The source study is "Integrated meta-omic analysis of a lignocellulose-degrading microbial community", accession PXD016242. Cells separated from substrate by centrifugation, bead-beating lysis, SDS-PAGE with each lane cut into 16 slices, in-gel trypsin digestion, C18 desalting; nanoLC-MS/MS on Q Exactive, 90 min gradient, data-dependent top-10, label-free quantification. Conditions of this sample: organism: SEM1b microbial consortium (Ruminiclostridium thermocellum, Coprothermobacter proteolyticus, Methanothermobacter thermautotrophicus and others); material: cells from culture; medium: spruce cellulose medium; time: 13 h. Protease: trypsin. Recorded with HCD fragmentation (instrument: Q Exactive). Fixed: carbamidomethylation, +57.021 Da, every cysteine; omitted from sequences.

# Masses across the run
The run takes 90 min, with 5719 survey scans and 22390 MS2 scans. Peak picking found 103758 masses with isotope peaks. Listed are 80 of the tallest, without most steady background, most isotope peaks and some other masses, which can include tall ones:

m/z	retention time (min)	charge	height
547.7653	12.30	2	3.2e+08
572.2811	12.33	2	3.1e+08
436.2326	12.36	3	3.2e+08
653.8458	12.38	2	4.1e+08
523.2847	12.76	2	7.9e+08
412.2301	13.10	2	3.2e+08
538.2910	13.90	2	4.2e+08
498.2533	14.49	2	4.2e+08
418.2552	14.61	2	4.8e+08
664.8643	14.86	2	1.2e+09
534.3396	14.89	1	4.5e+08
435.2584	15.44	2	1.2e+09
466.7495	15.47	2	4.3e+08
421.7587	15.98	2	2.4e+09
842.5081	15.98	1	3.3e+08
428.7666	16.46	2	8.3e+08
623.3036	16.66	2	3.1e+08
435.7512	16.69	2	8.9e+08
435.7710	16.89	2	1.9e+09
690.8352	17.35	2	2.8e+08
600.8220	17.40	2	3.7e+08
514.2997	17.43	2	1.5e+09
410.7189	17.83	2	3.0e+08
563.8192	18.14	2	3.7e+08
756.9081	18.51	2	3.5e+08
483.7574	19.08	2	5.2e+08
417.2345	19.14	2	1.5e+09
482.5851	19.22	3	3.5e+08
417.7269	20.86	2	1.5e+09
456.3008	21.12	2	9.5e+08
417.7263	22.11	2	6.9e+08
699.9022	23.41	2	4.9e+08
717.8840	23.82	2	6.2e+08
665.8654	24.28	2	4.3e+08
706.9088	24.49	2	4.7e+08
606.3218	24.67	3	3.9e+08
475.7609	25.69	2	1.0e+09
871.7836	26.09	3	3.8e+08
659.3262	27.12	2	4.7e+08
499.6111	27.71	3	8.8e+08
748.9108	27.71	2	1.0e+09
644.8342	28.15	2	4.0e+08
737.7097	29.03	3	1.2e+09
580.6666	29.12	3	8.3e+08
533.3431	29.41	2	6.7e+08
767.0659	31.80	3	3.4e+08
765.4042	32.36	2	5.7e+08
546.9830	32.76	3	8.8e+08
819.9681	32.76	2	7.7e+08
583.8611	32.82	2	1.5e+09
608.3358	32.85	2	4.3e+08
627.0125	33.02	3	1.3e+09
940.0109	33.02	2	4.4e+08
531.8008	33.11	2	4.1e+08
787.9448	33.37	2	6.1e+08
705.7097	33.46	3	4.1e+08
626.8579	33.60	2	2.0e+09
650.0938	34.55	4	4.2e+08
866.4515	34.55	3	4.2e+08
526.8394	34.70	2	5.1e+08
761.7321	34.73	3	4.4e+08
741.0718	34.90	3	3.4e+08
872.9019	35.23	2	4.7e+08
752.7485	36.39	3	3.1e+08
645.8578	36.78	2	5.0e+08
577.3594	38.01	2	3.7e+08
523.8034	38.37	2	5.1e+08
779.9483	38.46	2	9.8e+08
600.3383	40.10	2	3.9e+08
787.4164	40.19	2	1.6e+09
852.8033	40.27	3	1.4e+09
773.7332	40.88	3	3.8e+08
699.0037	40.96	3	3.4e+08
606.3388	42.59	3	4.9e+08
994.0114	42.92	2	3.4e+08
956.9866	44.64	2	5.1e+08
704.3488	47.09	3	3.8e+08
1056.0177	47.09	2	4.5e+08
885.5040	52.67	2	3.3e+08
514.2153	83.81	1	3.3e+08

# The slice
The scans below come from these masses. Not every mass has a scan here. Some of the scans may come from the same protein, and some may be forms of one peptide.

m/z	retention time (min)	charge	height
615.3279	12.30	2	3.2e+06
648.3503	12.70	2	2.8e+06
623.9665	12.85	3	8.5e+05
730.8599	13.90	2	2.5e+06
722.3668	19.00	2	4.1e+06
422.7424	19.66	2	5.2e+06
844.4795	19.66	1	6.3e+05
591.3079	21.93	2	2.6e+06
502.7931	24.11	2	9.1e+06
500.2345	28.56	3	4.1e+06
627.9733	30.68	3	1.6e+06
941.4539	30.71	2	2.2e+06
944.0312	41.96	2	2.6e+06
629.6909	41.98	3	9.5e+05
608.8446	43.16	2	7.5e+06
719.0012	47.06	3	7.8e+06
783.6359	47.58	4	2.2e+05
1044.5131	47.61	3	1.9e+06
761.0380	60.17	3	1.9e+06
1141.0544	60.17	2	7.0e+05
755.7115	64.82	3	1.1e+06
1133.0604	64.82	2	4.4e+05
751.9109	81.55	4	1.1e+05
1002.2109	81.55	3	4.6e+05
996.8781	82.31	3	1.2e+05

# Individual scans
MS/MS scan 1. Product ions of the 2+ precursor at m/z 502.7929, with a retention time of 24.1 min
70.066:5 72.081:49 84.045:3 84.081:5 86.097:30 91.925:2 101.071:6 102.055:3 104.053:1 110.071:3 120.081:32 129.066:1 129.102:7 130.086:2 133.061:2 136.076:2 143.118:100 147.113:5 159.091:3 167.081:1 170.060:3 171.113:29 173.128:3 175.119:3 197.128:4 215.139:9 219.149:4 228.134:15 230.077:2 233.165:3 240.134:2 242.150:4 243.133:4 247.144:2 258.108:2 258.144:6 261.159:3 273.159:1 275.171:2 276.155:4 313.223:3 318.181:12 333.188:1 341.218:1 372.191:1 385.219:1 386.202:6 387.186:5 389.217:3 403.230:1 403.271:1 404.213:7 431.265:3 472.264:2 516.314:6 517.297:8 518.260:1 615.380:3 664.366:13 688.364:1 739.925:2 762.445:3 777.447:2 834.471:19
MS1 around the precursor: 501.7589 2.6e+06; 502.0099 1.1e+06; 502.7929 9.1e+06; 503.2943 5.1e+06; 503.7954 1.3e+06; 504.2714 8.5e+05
Fragment annotation:
  147.113 y1+
  276.155 y2+
  404.213 y3+
  517.297 y4+
  664.366 y5+
  777.447 y6+
  834.471 y7+
  171.113 b2+
  228.134 b3+
  341.218 b4+
  129.102 y1-H2O+
  130.086 y1-NH3+
  258.144 y2-H2O+
  386.202 y3-H2O+
  387.186 y3-NH3+
  143.118 a2+
  313.223 a4+
  233.165 internal-LF-CO
  242.150 internal-LQ
  258.108 internal-QE
  261.159 internal-LF
  318.181 internal-GLF
  389.217 internal-FLQ
  431.265 internal-GLFL
  518.260 internal-FLQE
  72.081 imm. V
  84.045 imm. E-H2O
  84.081 imm. K-NH3
  86.097 imm. L/I
  101.071 imm. Q
  102.055 imm. E
  120.081 imm. F
ID: AVGLFLQEK (almost certain)

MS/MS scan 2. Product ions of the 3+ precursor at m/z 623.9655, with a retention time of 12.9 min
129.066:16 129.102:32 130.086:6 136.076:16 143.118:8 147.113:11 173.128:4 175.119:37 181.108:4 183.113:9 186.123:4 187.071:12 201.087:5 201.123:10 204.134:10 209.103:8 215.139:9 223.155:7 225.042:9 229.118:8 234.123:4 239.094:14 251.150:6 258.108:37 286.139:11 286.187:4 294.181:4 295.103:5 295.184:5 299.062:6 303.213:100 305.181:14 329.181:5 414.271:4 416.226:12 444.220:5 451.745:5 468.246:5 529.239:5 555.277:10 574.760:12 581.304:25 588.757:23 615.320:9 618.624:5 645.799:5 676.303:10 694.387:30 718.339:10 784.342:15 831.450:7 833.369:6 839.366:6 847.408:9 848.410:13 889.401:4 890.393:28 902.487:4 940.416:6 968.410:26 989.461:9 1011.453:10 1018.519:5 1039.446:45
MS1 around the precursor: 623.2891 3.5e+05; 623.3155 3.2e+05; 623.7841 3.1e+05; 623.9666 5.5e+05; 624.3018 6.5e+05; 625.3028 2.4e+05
Fragment annotation:
  175.119 y1+
  303.213 y2+
  581.304 y4+
  694.387 y5+
  831.450 y6+
  416.226 y6++
  902.487 y7+
  451.745 y7++
  676.303 b5+
  839.366 b6+
  968.410 b7+
  1039.446 b8+
  588.757 b9++
  784.342 b12++
  286.187 y2-NH3+
  234.123 a2+
  940.416 a7+
  1011.453 a8+
  181.108 internal-AH-CO
  201.087 internal-EA
  209.103 internal-AH
  223.155 internal-HI-CO
  251.150 internal-HI
  529.239 internal-HIYD
  136.076 imm. Y
ID: NFREEYEAHIYDKR (almost certain)
Likely co-fragmented peptide: AGEVGNYSYTGK (2+), giving b2+ 129.066, y1+ 147.113, y2+ 204.134, b3+ 258.108, y3+ 305.181, y4+ 468.246, y5+ 555.277, y6+ 718.339, y8+ 889.401

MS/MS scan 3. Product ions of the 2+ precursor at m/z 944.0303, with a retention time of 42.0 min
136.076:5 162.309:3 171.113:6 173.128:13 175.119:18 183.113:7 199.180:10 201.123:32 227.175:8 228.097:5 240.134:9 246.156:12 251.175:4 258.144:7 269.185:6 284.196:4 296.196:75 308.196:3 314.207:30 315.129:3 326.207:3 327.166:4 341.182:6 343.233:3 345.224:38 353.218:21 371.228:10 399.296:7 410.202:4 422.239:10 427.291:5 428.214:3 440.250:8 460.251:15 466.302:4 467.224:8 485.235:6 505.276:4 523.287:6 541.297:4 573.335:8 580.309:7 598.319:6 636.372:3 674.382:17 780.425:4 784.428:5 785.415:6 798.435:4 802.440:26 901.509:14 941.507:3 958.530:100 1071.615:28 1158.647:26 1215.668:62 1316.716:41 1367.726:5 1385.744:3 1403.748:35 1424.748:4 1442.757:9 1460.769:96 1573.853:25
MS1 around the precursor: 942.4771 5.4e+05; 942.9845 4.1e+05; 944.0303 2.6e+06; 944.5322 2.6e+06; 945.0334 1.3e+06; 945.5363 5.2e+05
Fragment annotation:
  175.119 y1+
  246.156 y2+
  345.224 y3+
  460.251 y4+
  573.335 y5+
  674.382 y6+
  802.440 y7+
  901.509 y8+
  958.530 y9+
  1071.615 y10+
  1158.647 y11+
  1215.668 y12+
  1316.716 y13+
  1403.748 y14+
  1460.769 y15+
  1573.853 y16+
  201.123 b2+
  314.207 b3+
  427.291 b4+
  784.428 y7-H2O+
  785.415 y7-NH3+
  941.507 y9-NH3+
  1385.744 y14-H2O+
  1442.757 y15-H2O+
  183.113 b2-H2O+
  296.196 b3-H2O+
  466.302 b5-H2O+
  798.435 b9-H2O+
  173.128 a2+
  399.296 a4+
  171.113 internal-LG
  199.180 internal-IL-CO
  227.175 internal-IL
  240.134 internal-LGS-H2O
  258.144 internal-LGS
  284.196 internal-ILG
  371.228 internal-SILG
ID: ISILGSTGSIGVQTLDVAR (almost certain)

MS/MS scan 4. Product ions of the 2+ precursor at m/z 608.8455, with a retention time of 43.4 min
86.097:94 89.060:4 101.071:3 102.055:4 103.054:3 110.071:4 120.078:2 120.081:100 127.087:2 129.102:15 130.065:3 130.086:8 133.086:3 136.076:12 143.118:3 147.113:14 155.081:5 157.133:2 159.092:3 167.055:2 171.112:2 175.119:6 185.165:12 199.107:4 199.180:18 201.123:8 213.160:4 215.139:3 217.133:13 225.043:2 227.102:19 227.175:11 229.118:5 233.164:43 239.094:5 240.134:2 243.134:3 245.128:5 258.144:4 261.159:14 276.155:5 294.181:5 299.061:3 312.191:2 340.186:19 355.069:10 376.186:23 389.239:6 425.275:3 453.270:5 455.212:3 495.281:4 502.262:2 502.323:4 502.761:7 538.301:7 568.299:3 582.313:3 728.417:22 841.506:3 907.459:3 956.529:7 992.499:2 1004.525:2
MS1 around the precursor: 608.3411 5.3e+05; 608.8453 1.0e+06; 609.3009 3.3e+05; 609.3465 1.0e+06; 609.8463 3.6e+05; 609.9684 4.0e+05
Fragment annotation:
  147.113 y1+
  276.155 y2+
  389.239 y3+
  502.323 y4+
  728.417 y6+
  841.506 y7+
  956.529 y8+
  261.159 b2+
  376.186 b3+
  129.102 y1-H2O+
  130.086 y1-NH3+
  258.144 y2-H2O+
  233.164 a2+
  199.107 internal-PE-CO
  199.180 internal-II-CO
  201.123 internal-LD-CO
  215.139 internal-EI-CO
  227.102 internal-PE
  227.175 internal-II
  229.118 internal-LD
  243.134 internal-EI
  340.186 internal-IPE
  453.270 internal-IPEI
  455.212 internal-DIPE
  582.313 internal-PEIIE
  86.097 imm. L/I
  102.055 imm. E
  120.081 imm. F
ID: FLDIPEIIEK (almost certain)

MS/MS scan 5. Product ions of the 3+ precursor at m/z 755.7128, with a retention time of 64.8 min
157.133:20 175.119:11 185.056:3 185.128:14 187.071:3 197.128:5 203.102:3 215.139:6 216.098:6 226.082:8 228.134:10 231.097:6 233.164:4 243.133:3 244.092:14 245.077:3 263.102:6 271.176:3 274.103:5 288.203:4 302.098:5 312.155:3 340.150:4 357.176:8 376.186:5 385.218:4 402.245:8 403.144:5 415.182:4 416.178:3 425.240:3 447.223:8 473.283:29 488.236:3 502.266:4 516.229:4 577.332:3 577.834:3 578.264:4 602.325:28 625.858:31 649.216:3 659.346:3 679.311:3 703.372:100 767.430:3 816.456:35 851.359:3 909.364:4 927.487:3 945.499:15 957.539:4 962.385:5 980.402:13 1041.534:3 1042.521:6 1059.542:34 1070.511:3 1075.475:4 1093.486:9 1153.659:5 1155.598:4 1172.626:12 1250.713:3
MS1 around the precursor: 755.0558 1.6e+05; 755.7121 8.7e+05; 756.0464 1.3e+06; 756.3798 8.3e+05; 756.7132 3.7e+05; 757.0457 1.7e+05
Fragment annotation:
  175.119 y1+
  288.203 y2+
  402.245 y3+
  473.283 y4+
  602.325 y5+
  703.372 y6+
  816.456 y7+
  945.499 y8+
  1059.542 y9+
  1172.626 y10+
  185.128 b2+
  447.223 b4+
  578.264 b5+
  679.311 b6+
  851.359 b8+
  980.402 b9+
  1093.486 b10+
  271.176 y2-NH3+
  385.218 y3-NH3+
  927.487 y8-H2O+
  1041.534 y9-H2O+
  1042.521 y9-NH3+
  1155.598 y10-NH3+
  962.385 b9-H2O+
  1075.475 b10-H2O+
  157.133 a2+
  197.128 internal-IT-H2O
  203.102 internal-TE-CO
  215.139 internal-IT
  216.098 internal-NE-CO
  226.082 internal-NE-H2O
  228.134 internal-IN
  231.097 internal-TE
  243.133 internal-EI
  244.092 internal-NE
  245.077 internal-DE
  263.102 internal-FD
  274.103 internal-TGD
  302.098 internal-GDE
  357.176 internal-INE
  376.186 internal-LFD
  403.144 internal-TGDE
  415.182 internal-GDEI
  416.178 internal-TEAN
ID: ALFDMTGDEIINEITEANLR (highly likely)

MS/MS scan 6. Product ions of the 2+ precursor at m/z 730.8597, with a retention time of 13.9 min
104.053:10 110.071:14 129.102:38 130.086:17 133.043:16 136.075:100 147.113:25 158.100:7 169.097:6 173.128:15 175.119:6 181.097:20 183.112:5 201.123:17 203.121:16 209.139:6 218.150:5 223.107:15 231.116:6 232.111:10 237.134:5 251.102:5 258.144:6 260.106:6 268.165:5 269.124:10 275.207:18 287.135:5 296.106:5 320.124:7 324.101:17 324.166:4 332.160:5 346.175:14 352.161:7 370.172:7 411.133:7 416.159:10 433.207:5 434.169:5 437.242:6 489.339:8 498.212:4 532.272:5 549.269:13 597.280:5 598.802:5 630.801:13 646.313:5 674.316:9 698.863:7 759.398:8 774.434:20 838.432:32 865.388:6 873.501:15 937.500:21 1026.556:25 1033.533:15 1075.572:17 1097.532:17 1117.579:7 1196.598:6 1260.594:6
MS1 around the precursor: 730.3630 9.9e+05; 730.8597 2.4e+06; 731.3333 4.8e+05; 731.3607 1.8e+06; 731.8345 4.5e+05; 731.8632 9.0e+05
Fragment annotation:
  147.113 y1+
  532.272 y5+
  646.313 y6+
  759.398 y7+
  1026.556 y10+
  287.135 b4+
  434.169 b5+
  129.102 y1-H2O+
  130.086 y1-NH3+
  258.144 y2-H2O+
  269.124 b4-H2O+
  370.172 b5-CH4SO+
  416.159 b5-H2O+
  104.053 imm. M
ID: AGGTM(+15.99)PAVLNAANEK picked at isotope +1 (highly likely)

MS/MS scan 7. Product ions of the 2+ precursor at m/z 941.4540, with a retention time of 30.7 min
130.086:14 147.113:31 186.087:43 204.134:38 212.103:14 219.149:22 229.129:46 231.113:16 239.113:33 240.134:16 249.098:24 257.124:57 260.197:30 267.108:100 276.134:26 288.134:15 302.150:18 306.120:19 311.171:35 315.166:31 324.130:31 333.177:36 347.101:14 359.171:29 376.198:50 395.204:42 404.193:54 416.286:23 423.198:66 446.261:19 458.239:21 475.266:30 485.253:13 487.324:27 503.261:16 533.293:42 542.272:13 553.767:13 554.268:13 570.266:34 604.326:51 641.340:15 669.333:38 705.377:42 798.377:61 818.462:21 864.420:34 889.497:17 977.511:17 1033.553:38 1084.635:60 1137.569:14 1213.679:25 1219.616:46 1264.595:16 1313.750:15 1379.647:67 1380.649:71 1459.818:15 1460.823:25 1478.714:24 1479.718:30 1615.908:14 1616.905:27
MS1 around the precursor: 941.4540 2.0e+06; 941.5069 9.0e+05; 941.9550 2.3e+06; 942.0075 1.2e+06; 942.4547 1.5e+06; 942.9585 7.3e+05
Fragment annotation:
  147.113 y1+
  204.134 y2+
  333.177 y3+
  446.261 y4+
  533.293 y5+
  604.326 y6+
  705.377 y7+
  818.462 y8+
  889.497 y9+
  1033.553 y11+
  1219.616 y13+
  1379.647 y14+
  1478.714 y15+
  186.087 b3+
  257.124 b4+
  404.193 b5+
  503.261 b6+
  130.086 y1-NH3+
  315.166 y3-H2O+
  239.113 b4-H2O+
  485.253 b6-H2O+
  229.129 a4+
  376.198 a5+
  475.266 a6+
  276.134 internal-GAF
  347.101 internal-CGE
  1380.649 y14+ isotope
  1479.718 y15+ isotope
ID: GAGAFVCGEGSALTASIEGK (almost certain)

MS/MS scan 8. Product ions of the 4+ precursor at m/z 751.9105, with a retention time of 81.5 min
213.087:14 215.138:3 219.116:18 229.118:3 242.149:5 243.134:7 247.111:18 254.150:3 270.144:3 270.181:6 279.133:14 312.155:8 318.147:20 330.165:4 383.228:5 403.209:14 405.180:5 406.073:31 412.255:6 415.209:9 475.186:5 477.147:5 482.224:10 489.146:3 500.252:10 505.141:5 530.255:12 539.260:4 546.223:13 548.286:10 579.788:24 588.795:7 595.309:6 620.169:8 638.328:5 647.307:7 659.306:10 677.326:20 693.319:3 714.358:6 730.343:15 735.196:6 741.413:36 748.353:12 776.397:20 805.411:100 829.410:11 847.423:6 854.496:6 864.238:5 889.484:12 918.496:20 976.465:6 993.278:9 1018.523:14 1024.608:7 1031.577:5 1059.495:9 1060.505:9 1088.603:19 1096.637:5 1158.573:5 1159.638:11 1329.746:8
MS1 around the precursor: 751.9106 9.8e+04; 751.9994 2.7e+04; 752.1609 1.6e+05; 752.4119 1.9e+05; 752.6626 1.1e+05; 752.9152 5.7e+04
Fragment annotation:
  805.411 y7+
  403.209 y7++
  918.496 y8+
  1031.577 y9+
  1088.603 y10+
  1159.638 y11+
  1329.746 y13+
  247.111 b2+
  318.147 b3+
  405.180 b4+
  647.307 b6+
  748.353 b7+
  847.423 b8+
  976.465 b9+
  741.413 y7-CH4SO+
  854.496 y8-CH4SO+
  1024.608 y10-CH4SO+
  254.150 b3-CH4SO+
  500.252 b5-H2O+
  730.343 b7-H2O+
  829.410 b8-H2O+
  1059.495 b10-H2O+
  1158.573 b11-H2O+
  219.116 a2+
  215.138 internal-IE-CO
  229.118 internal-VE
  242.149 internal-GIA
  243.134 internal-IE
  270.181 internal-IVG
  312.155 internal-SIE-H2O
  330.165 internal-SIE
  475.186 internal-PTM(+15.99)E
  546.223 internal-PTM(+15.99)EA
  659.306 internal-PTM(+15.99)EAI
  1060.505 b10-H2O+ isotope
ID: M(+15.99)VASIETVETVVTSIVGIAGLIPTM(+15.99)EAIK (highly likely)

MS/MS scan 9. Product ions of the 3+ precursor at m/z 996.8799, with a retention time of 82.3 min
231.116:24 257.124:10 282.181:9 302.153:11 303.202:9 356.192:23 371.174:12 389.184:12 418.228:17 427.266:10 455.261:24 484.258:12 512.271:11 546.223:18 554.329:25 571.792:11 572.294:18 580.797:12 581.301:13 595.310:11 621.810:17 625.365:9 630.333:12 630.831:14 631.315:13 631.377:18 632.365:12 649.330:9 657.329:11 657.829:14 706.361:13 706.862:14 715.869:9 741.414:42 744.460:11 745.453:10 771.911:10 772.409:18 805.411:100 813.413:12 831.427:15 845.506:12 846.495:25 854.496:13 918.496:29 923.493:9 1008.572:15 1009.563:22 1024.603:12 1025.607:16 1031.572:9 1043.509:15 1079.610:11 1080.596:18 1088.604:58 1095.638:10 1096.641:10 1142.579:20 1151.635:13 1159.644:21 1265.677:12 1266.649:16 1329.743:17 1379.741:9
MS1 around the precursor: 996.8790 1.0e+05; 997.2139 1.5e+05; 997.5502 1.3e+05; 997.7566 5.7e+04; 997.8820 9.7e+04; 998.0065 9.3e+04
Relative to scan 8, this peptide measures about 16.00 Da lighter. Shared peaks include scan 8's y7+, y8+, y9+, y10+, y11+ and y13+. Shifted by that mass: scan 8's b2+ to 231.116, b3+ to 302.153, b4+ to 389.184, b6+ to 631.315, b8+ to 831.427.
Fragment annotation:
  805.411 y7+
  918.496 y8+
  1031.572 y9+
  1088.604 y10+
  1159.644 y11+
  1329.743 y13+
  1079.610 y21++
  1379.741 y27++
  231.116 b2+
  302.153 b3+
  389.184 b4+
  631.315 b6+
  831.427 b8+
  741.414 y7-CH4SO+
  854.496 y8-CH4SO+
  1024.603 y10-CH4SO+
  1095.638 y11-CH4SO+
  371.174 b4-H2O+
  484.258 b5-H2O+
  813.413 b8-H2O+
  1043.509 b10-H2O+
  1142.579 b11-H2O+
  546.223 internal-PTM(+15.99)EA
  1025.607 y10-CH4SO+ isotope
  1096.641 y11-CH4SO+ isotope
ID: MVASIETVETVVTSIVGIAGLIPTM(+15.99)EAIK (highly likely)

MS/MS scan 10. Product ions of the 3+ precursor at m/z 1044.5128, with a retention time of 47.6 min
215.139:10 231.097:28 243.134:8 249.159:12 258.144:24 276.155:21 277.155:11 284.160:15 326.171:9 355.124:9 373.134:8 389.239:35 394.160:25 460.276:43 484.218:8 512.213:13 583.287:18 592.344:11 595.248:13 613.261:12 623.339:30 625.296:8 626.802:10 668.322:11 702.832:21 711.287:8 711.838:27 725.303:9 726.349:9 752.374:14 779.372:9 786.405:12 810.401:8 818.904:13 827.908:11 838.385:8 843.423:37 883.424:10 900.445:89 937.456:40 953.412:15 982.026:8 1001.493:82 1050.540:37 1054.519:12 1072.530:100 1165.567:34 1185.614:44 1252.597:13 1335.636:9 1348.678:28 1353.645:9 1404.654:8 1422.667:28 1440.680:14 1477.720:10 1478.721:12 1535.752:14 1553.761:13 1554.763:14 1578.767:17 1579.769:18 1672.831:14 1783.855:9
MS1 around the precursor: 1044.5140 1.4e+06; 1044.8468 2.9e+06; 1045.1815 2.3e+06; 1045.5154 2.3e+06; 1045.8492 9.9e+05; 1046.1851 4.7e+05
Fragment annotation:
  276.155 y2+
  389.239 y3+
  460.276 y4+
  623.339 y5+
  786.405 y6+
  843.423 y7+
  900.445 y8+
  1001.493 y9+
  1072.530 y10+
  1185.614 y11+
  1348.678 y12+
  1477.720 y13+
  1578.767 y14+
  592.344 b5+
  752.374 b6+
  937.456 b8+
  1050.540 b9+
  1165.567 b10+
  583.287 b10++
  1252.597 b11+
  626.802 b11++
  1353.645 b12+
  1440.680 b13+
  1553.761 b14+
  827.908 b15++
  1783.855 b16+
  258.144 y2-H2O+
  883.424 y8-NH3+
  1054.519 y10-H2O+
  1335.636 b12-H2O+
  668.322 b12-H2O++
  1422.667 b13-H2O+
  711.838 b13-H2O++
  1535.752 b14-H2O+
  818.904 b15-H2O++
  215.139 internal-IT
  231.097 internal-TE
  243.134 internal-LE
  249.159 internal-YL-CO
  277.155 internal-YL
  394.160 internal-TEY
  1478.721 y13+ isotope
  1554.763 b14+ isotope
  1579.769 y14+ isotope
ID: LVLEHCGQIDSTSITEYLATGGYYALEK (almost certain)

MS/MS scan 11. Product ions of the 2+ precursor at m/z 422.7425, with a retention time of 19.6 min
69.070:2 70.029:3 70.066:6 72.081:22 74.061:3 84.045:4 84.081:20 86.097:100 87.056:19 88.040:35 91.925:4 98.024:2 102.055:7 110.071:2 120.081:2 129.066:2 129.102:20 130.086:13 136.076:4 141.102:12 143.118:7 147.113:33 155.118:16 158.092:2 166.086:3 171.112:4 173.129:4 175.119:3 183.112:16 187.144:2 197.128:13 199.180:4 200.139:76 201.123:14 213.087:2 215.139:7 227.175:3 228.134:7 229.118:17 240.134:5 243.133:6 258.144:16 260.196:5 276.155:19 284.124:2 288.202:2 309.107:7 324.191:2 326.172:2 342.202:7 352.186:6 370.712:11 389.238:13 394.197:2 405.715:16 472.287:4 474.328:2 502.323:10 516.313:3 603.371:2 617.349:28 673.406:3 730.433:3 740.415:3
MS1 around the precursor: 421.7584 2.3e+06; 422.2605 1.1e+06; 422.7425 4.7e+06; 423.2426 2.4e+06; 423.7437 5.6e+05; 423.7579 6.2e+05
Fragment annotation:
  147.113 y1+
  276.155 y2+
  389.238 y3+
  502.323 y4+
  617.349 y5+
  730.433 y6+
  228.134 b2+
  129.102 y1-H2O+
  130.086 y1-NH3+
  258.144 y2-H2O+
  87.056 a1+
  200.139 a2+
  199.180 internal-LL-CO
  201.123 internal-ID-CO
  215.139 internal-LE-CO
  227.175 internal-LL
  229.118 internal-ID
  243.133 internal-LE
  342.202 internal-IDL
  84.045 imm. E-H2O
  84.081 imm. K-NH3
  86.097 imm. L/I
  88.040 imm. D
  102.055 imm. E
ID: NIDLLEK (almost certain)

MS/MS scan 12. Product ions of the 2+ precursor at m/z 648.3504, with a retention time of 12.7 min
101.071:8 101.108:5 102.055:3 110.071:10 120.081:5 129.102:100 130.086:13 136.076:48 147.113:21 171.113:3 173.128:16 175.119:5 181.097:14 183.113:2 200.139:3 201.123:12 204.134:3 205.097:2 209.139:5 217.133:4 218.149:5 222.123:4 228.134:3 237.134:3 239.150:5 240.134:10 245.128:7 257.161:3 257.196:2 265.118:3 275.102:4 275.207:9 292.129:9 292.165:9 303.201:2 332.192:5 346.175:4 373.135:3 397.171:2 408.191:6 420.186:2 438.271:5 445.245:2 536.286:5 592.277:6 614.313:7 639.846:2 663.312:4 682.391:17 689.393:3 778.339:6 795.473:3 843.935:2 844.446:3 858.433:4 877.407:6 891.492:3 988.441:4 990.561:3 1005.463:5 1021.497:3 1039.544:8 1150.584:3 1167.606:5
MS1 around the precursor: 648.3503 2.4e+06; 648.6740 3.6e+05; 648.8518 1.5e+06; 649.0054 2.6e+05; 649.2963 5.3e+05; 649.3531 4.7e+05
Fragment annotation:
  147.113 y1+
  275.207 y2+
  438.271 y3+
  682.391 y5+
  795.473 y6+
  1039.544 y8+
  1167.606 y9+
  257.161 b2+
  614.313 b5+
  858.433 b7+
  1021.497 b8+
  129.102 y1-H2O+
  130.086 y1-NH3+
  257.196 y2-H2O+
  1150.584 y9-NH3+
  239.150 b2-H2O+
  240.134 b2-NH3+
  101.108 a1+
  373.135 internal-QDE
  408.191 internal-PFY
  536.286 internal-PFYK
  101.071 imm. Q
  102.055 imm. E
  120.081 imm. F
  136.076 imm. Y
ID: KQDEIPFYKK (highly likely)

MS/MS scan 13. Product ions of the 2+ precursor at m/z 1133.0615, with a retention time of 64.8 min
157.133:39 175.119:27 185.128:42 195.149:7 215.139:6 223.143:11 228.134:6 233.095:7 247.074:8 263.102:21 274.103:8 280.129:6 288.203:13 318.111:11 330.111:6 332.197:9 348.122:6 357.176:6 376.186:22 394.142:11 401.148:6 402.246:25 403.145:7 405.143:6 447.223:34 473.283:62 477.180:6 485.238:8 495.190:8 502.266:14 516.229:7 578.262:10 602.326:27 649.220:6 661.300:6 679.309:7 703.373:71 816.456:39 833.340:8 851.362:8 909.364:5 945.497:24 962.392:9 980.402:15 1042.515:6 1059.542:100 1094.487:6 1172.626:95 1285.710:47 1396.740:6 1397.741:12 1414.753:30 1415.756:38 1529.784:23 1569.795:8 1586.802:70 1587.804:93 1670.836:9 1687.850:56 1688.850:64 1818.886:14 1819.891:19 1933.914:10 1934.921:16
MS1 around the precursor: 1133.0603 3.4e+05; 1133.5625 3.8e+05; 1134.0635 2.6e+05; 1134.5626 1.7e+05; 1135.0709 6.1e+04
Same neutral mass as scan 5, in a different charge state and at about the same time. Recurring here: that scan's y3+, y4+, y5+, y6+, y7+, y8+, y9+ and y10+.
Fragment annotation:
  175.119 y1+
  288.203 y2+
  402.246 y3+
  473.283 y4+
  602.326 y5+
  703.373 y6+
  816.456 y7+
  945.497 y8+
  1059.542 y9+
  1172.626 y10+
  1285.710 y11+
  1414.753 y12+
  1529.784 y13+
  1586.802 y14+
  1687.850 y15+
  1818.886 y16+
  1933.914 y17+
  185.128 b2+
  332.197 b3+
  447.223 b4+
  578.262 b5+
  679.309 b6+
  851.362 b8+
  980.402 b9+
  1042.515 y9-NH3+
  1396.740 y12-H2O+
  1670.836 y15-NH3+
  661.300 b6-H2O+
  962.392 b9-H2O+
  157.133 a2+
  215.139 internal-IT
  228.134 internal-IN
  233.095 internal-MT
  247.074 internal-DM
  263.102 internal-FD
  274.103 internal-TGD
  330.111 internal-DMT-H2O
  348.122 internal-DMT
  357.176 internal-INE
  376.186 internal-LFD
  394.142 internal-FDM
  403.145 internal-TGDE
  405.143 internal-DMTG
  495.190 internal-FDMT
  1415.756 y12+ isotope
  1587.804 y14+ isotope
  1688.850 y15+ isotope
  1819.891 y16+ isotope
  1934.921 y17+ isotope
ID: ALFDMTGDEIINEITEANLR (almost certain)

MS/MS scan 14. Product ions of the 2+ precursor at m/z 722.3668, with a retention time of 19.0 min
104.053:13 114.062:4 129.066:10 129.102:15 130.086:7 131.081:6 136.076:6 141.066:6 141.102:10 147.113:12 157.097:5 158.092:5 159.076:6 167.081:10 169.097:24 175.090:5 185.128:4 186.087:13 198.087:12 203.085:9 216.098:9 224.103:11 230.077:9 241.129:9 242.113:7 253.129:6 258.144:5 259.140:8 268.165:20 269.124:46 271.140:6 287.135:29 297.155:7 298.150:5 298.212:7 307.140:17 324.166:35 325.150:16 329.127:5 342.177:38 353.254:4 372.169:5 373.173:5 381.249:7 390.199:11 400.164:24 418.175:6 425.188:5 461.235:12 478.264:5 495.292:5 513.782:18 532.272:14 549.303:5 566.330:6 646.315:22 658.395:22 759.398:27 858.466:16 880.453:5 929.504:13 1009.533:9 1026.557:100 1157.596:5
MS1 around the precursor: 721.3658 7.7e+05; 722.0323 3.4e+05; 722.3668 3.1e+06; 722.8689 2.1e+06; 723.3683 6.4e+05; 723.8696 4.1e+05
Fragment annotation:
  147.113 y1+
  390.199 y3+
  461.235 y4+
  532.272 y5+
  646.315 y6+
  759.398 y7+
  858.466 y8+
  929.504 y9+
  1026.557 y10+
  513.782 y10++
  1157.596 y11+
  129.066 b2+
  186.087 b3+
  287.135 b4+
  418.175 b5+
  129.102 y1-H2O+
  130.086 y1-NH3+
  258.144 y2-H2O+
  373.173 y3-NH3+
  1009.533 y10-NH3+
  269.124 b4-H2O+
  400.164 b5-H2O+
  158.092 a3+
  259.140 a4+
  131.081 internal-GT-CO
  141.066 internal-GT-H2O
  141.102 internal-PA-CO
  159.076 internal-GT
  169.097 internal-PA
  198.087 internal-GGT-H2O
  216.098 internal-GGT
  268.165 internal-PAV
  381.249 internal-PAVL
  495.292 internal-PAVLN
  566.330 internal-PAVLNA
  104.053 imm. M
ID: AGGTMPAVLNAANEK (almost certain)

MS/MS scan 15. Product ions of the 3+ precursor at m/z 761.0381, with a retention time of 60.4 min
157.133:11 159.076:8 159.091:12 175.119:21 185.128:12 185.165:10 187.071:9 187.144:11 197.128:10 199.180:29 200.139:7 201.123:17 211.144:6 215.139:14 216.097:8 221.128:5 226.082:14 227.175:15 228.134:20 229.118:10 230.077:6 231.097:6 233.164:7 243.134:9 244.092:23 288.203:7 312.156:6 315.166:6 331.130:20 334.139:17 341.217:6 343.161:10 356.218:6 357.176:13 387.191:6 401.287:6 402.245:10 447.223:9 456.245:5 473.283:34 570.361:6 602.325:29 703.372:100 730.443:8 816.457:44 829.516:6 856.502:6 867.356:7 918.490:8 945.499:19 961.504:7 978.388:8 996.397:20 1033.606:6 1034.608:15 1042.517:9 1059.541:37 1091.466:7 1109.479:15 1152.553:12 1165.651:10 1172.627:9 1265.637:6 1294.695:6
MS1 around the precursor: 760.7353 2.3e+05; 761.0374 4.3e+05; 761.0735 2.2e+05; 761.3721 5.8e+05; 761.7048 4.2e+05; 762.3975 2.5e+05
Relative to scan 5, this peptide measures about 15.98 Da heavier. Shared peaks include scan 5's y3+, y4+, y5+, y6+, y7+, y8+, y9+ and y10+. Moved by the same mass: that scan's b9+ to 996.397, b10+ to 1109.479.
Fragment annotation:
  175.119 y1+
  288.203 y2+
  402.245 y3+
  473.283 y4+
  602.325 y5+
  703.372 y6+
  816.457 y7+
  945.499 y8+
  1059.541 y9+
  1172.627 y10+
  185.128 b2+
  447.223 b4+
  867.356 b8+
  996.397 b9+
  1109.479 b10+
  1042.517 y9-NH3+
  978.388 b9-H2O+
  1091.466 b10-H2O+
  157.133 a2+
  159.076 internal-TG
  187.144 internal-IT-CO
  197.128 internal-IT-H2O
  199.180 internal-II-CO
  200.139 internal-IN-CO
  215.139 internal-IT
  216.097 internal-NE-CO
  226.082 internal-NE-H2O
  227.175 internal-II
  228.134 internal-IN
  231.097 internal-TE
  243.134 internal-EI
  244.092 internal-NE
  341.217 internal-IIN
  356.218 internal-EII
  357.176 internal-INE
ID: ALFDM(+15.99)TGDEIINEITEANLR (almost certain)

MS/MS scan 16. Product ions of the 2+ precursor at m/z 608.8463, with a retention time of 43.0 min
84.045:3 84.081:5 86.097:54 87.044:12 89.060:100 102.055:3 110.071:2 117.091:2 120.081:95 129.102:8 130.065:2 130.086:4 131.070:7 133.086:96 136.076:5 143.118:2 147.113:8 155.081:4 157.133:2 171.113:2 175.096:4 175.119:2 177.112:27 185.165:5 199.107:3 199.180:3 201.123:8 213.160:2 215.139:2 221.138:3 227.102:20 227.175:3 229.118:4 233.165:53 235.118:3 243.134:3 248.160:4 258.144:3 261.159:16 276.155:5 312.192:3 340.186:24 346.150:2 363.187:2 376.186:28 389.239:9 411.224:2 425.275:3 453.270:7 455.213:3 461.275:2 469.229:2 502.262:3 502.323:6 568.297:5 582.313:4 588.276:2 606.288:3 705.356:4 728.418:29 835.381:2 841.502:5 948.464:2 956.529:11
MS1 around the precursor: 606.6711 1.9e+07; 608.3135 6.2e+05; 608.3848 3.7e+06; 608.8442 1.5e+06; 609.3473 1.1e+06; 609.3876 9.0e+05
Same precursor as scan 4 and at about the same time. Recurring here: that scan's b3+, y1+, y2+, y3+, y4+, y6+, y7+ and y8+.
Fragment annotation:
  147.113 y1+
  276.155 y2+
  389.239 y3+
  502.323 y4+
  728.418 y6+
  841.502 y7+
  956.529 y8+
  261.159 b2+
  376.186 b3+
  129.102 y1-H2O+
  130.086 y1-NH3+
  258.144 y2-H2O+
  233.165 a2+
  199.107 internal-PE-CO
  199.180 internal-II-CO
  201.123 internal-LD-CO
  215.139 internal-EI-CO
  227.102 internal-PE
  227.175 internal-II
  229.118 internal-LD
  243.134 internal-EI
  340.186 internal-IPE
  453.270 internal-IPEI
  455.213 internal-DIPE
  582.313 internal-PEIIE
  84.045 imm. E-H2O
  84.081 imm. K-NH3
  86.097 imm. L/I
  102.055 imm. E
  120.081 imm. F
ID: FLDIPEIIEK (almost certain)

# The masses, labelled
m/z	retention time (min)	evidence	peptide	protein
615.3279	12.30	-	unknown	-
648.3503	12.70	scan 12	KQDEIPFYKK	NADH dehydrogenase (Quinone) (A3DCI8)
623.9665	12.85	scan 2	NFREEYEAHIYDKR	NADH dehydrogenase (Quinone) (A3DCI8)
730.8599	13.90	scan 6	AGGTM(+15.99)PAVLNAANEK picked at isotope +1	dxr
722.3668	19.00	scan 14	AGGTMPAVLNAANEK	dxr
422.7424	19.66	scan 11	NIDLLEK	dxr
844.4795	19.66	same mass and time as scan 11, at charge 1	NIDLLEK	dxr
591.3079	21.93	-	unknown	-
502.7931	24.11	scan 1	AVGLFLQEK	dxr
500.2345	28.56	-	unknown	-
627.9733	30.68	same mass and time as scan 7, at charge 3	GAGAFVCGEGSALTASIEGK	NADH dehydrogenase (Quinone) (A3DCI8)
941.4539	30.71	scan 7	GAGAFVCGEGSALTASIEGK	NADH dehydrogenase (Quinone) (A3DCI8)
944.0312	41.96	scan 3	ISILGSTGSIGVQTLDVAR	dxr
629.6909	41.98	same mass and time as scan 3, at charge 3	ISILGSTGSIGVQTLDVAR	dxr
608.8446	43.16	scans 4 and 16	FLDIPEIIEK	dxr
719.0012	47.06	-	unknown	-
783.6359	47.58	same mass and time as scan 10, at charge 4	LVLEHCGQIDSTSITEYLATGGYYALEK	NADH dehydrogenase (Quinone) (A3DCI8)
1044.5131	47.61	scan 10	LVLEHCGQIDSTSITEYLATGGYYALEK	NADH dehydrogenase (Quinone) (A3DCI8)
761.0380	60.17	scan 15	ALFDM(+15.99)TGDEIINEITEANLR	NADH dehydrogenase (Quinone) (A3DCI8)
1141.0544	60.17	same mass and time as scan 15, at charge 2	ALFDM(+15.99)TGDEIINEITEANLR	NADH dehydrogenase (Quinone) (A3DCI8)
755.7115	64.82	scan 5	ALFDMTGDEIINEITEANLR	NADH dehydrogenase (Quinone) (A3DCI8)
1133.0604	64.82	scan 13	ALFDMTGDEIINEITEANLR	NADH dehydrogenase (Quinone) (A3DCI8)
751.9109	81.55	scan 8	M(+15.99)VASIETVETVVTSIVGIAGLIPTM(+15.99)EAIK	dxr
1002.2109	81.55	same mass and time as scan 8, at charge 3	M(+15.99)VASIETVETVVTSIVGIAGLIPTM(+15.99)EAIK	dxr
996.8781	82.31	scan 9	MVASIETVETVVTSIVGIAGLIPTM(+15.99)EAIK	dxr

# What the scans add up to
- Scans 1, 3, 4, 6, 8, 9, 11, 14 and 16: 6 peptides of 1-deoxy-D-xylulose 5-phosphate reductoisomerase (dxr, A3DE52, Acetivibrio thermocellus). These scans cover residues 5-23, 37-43, 84-112, 314-337 and 340-349 of its 381 residues.
- Scans 2, 5, 7, 10, 12, 13 and 15: 5 peptides of NADH dehydrogenase (Quinone) (Cthe_0429, A3DCI8, Acetivibrio thermocellus). These scans cover residues 132-141, 145-192, 305-324 and 544-557 of its 624 residues.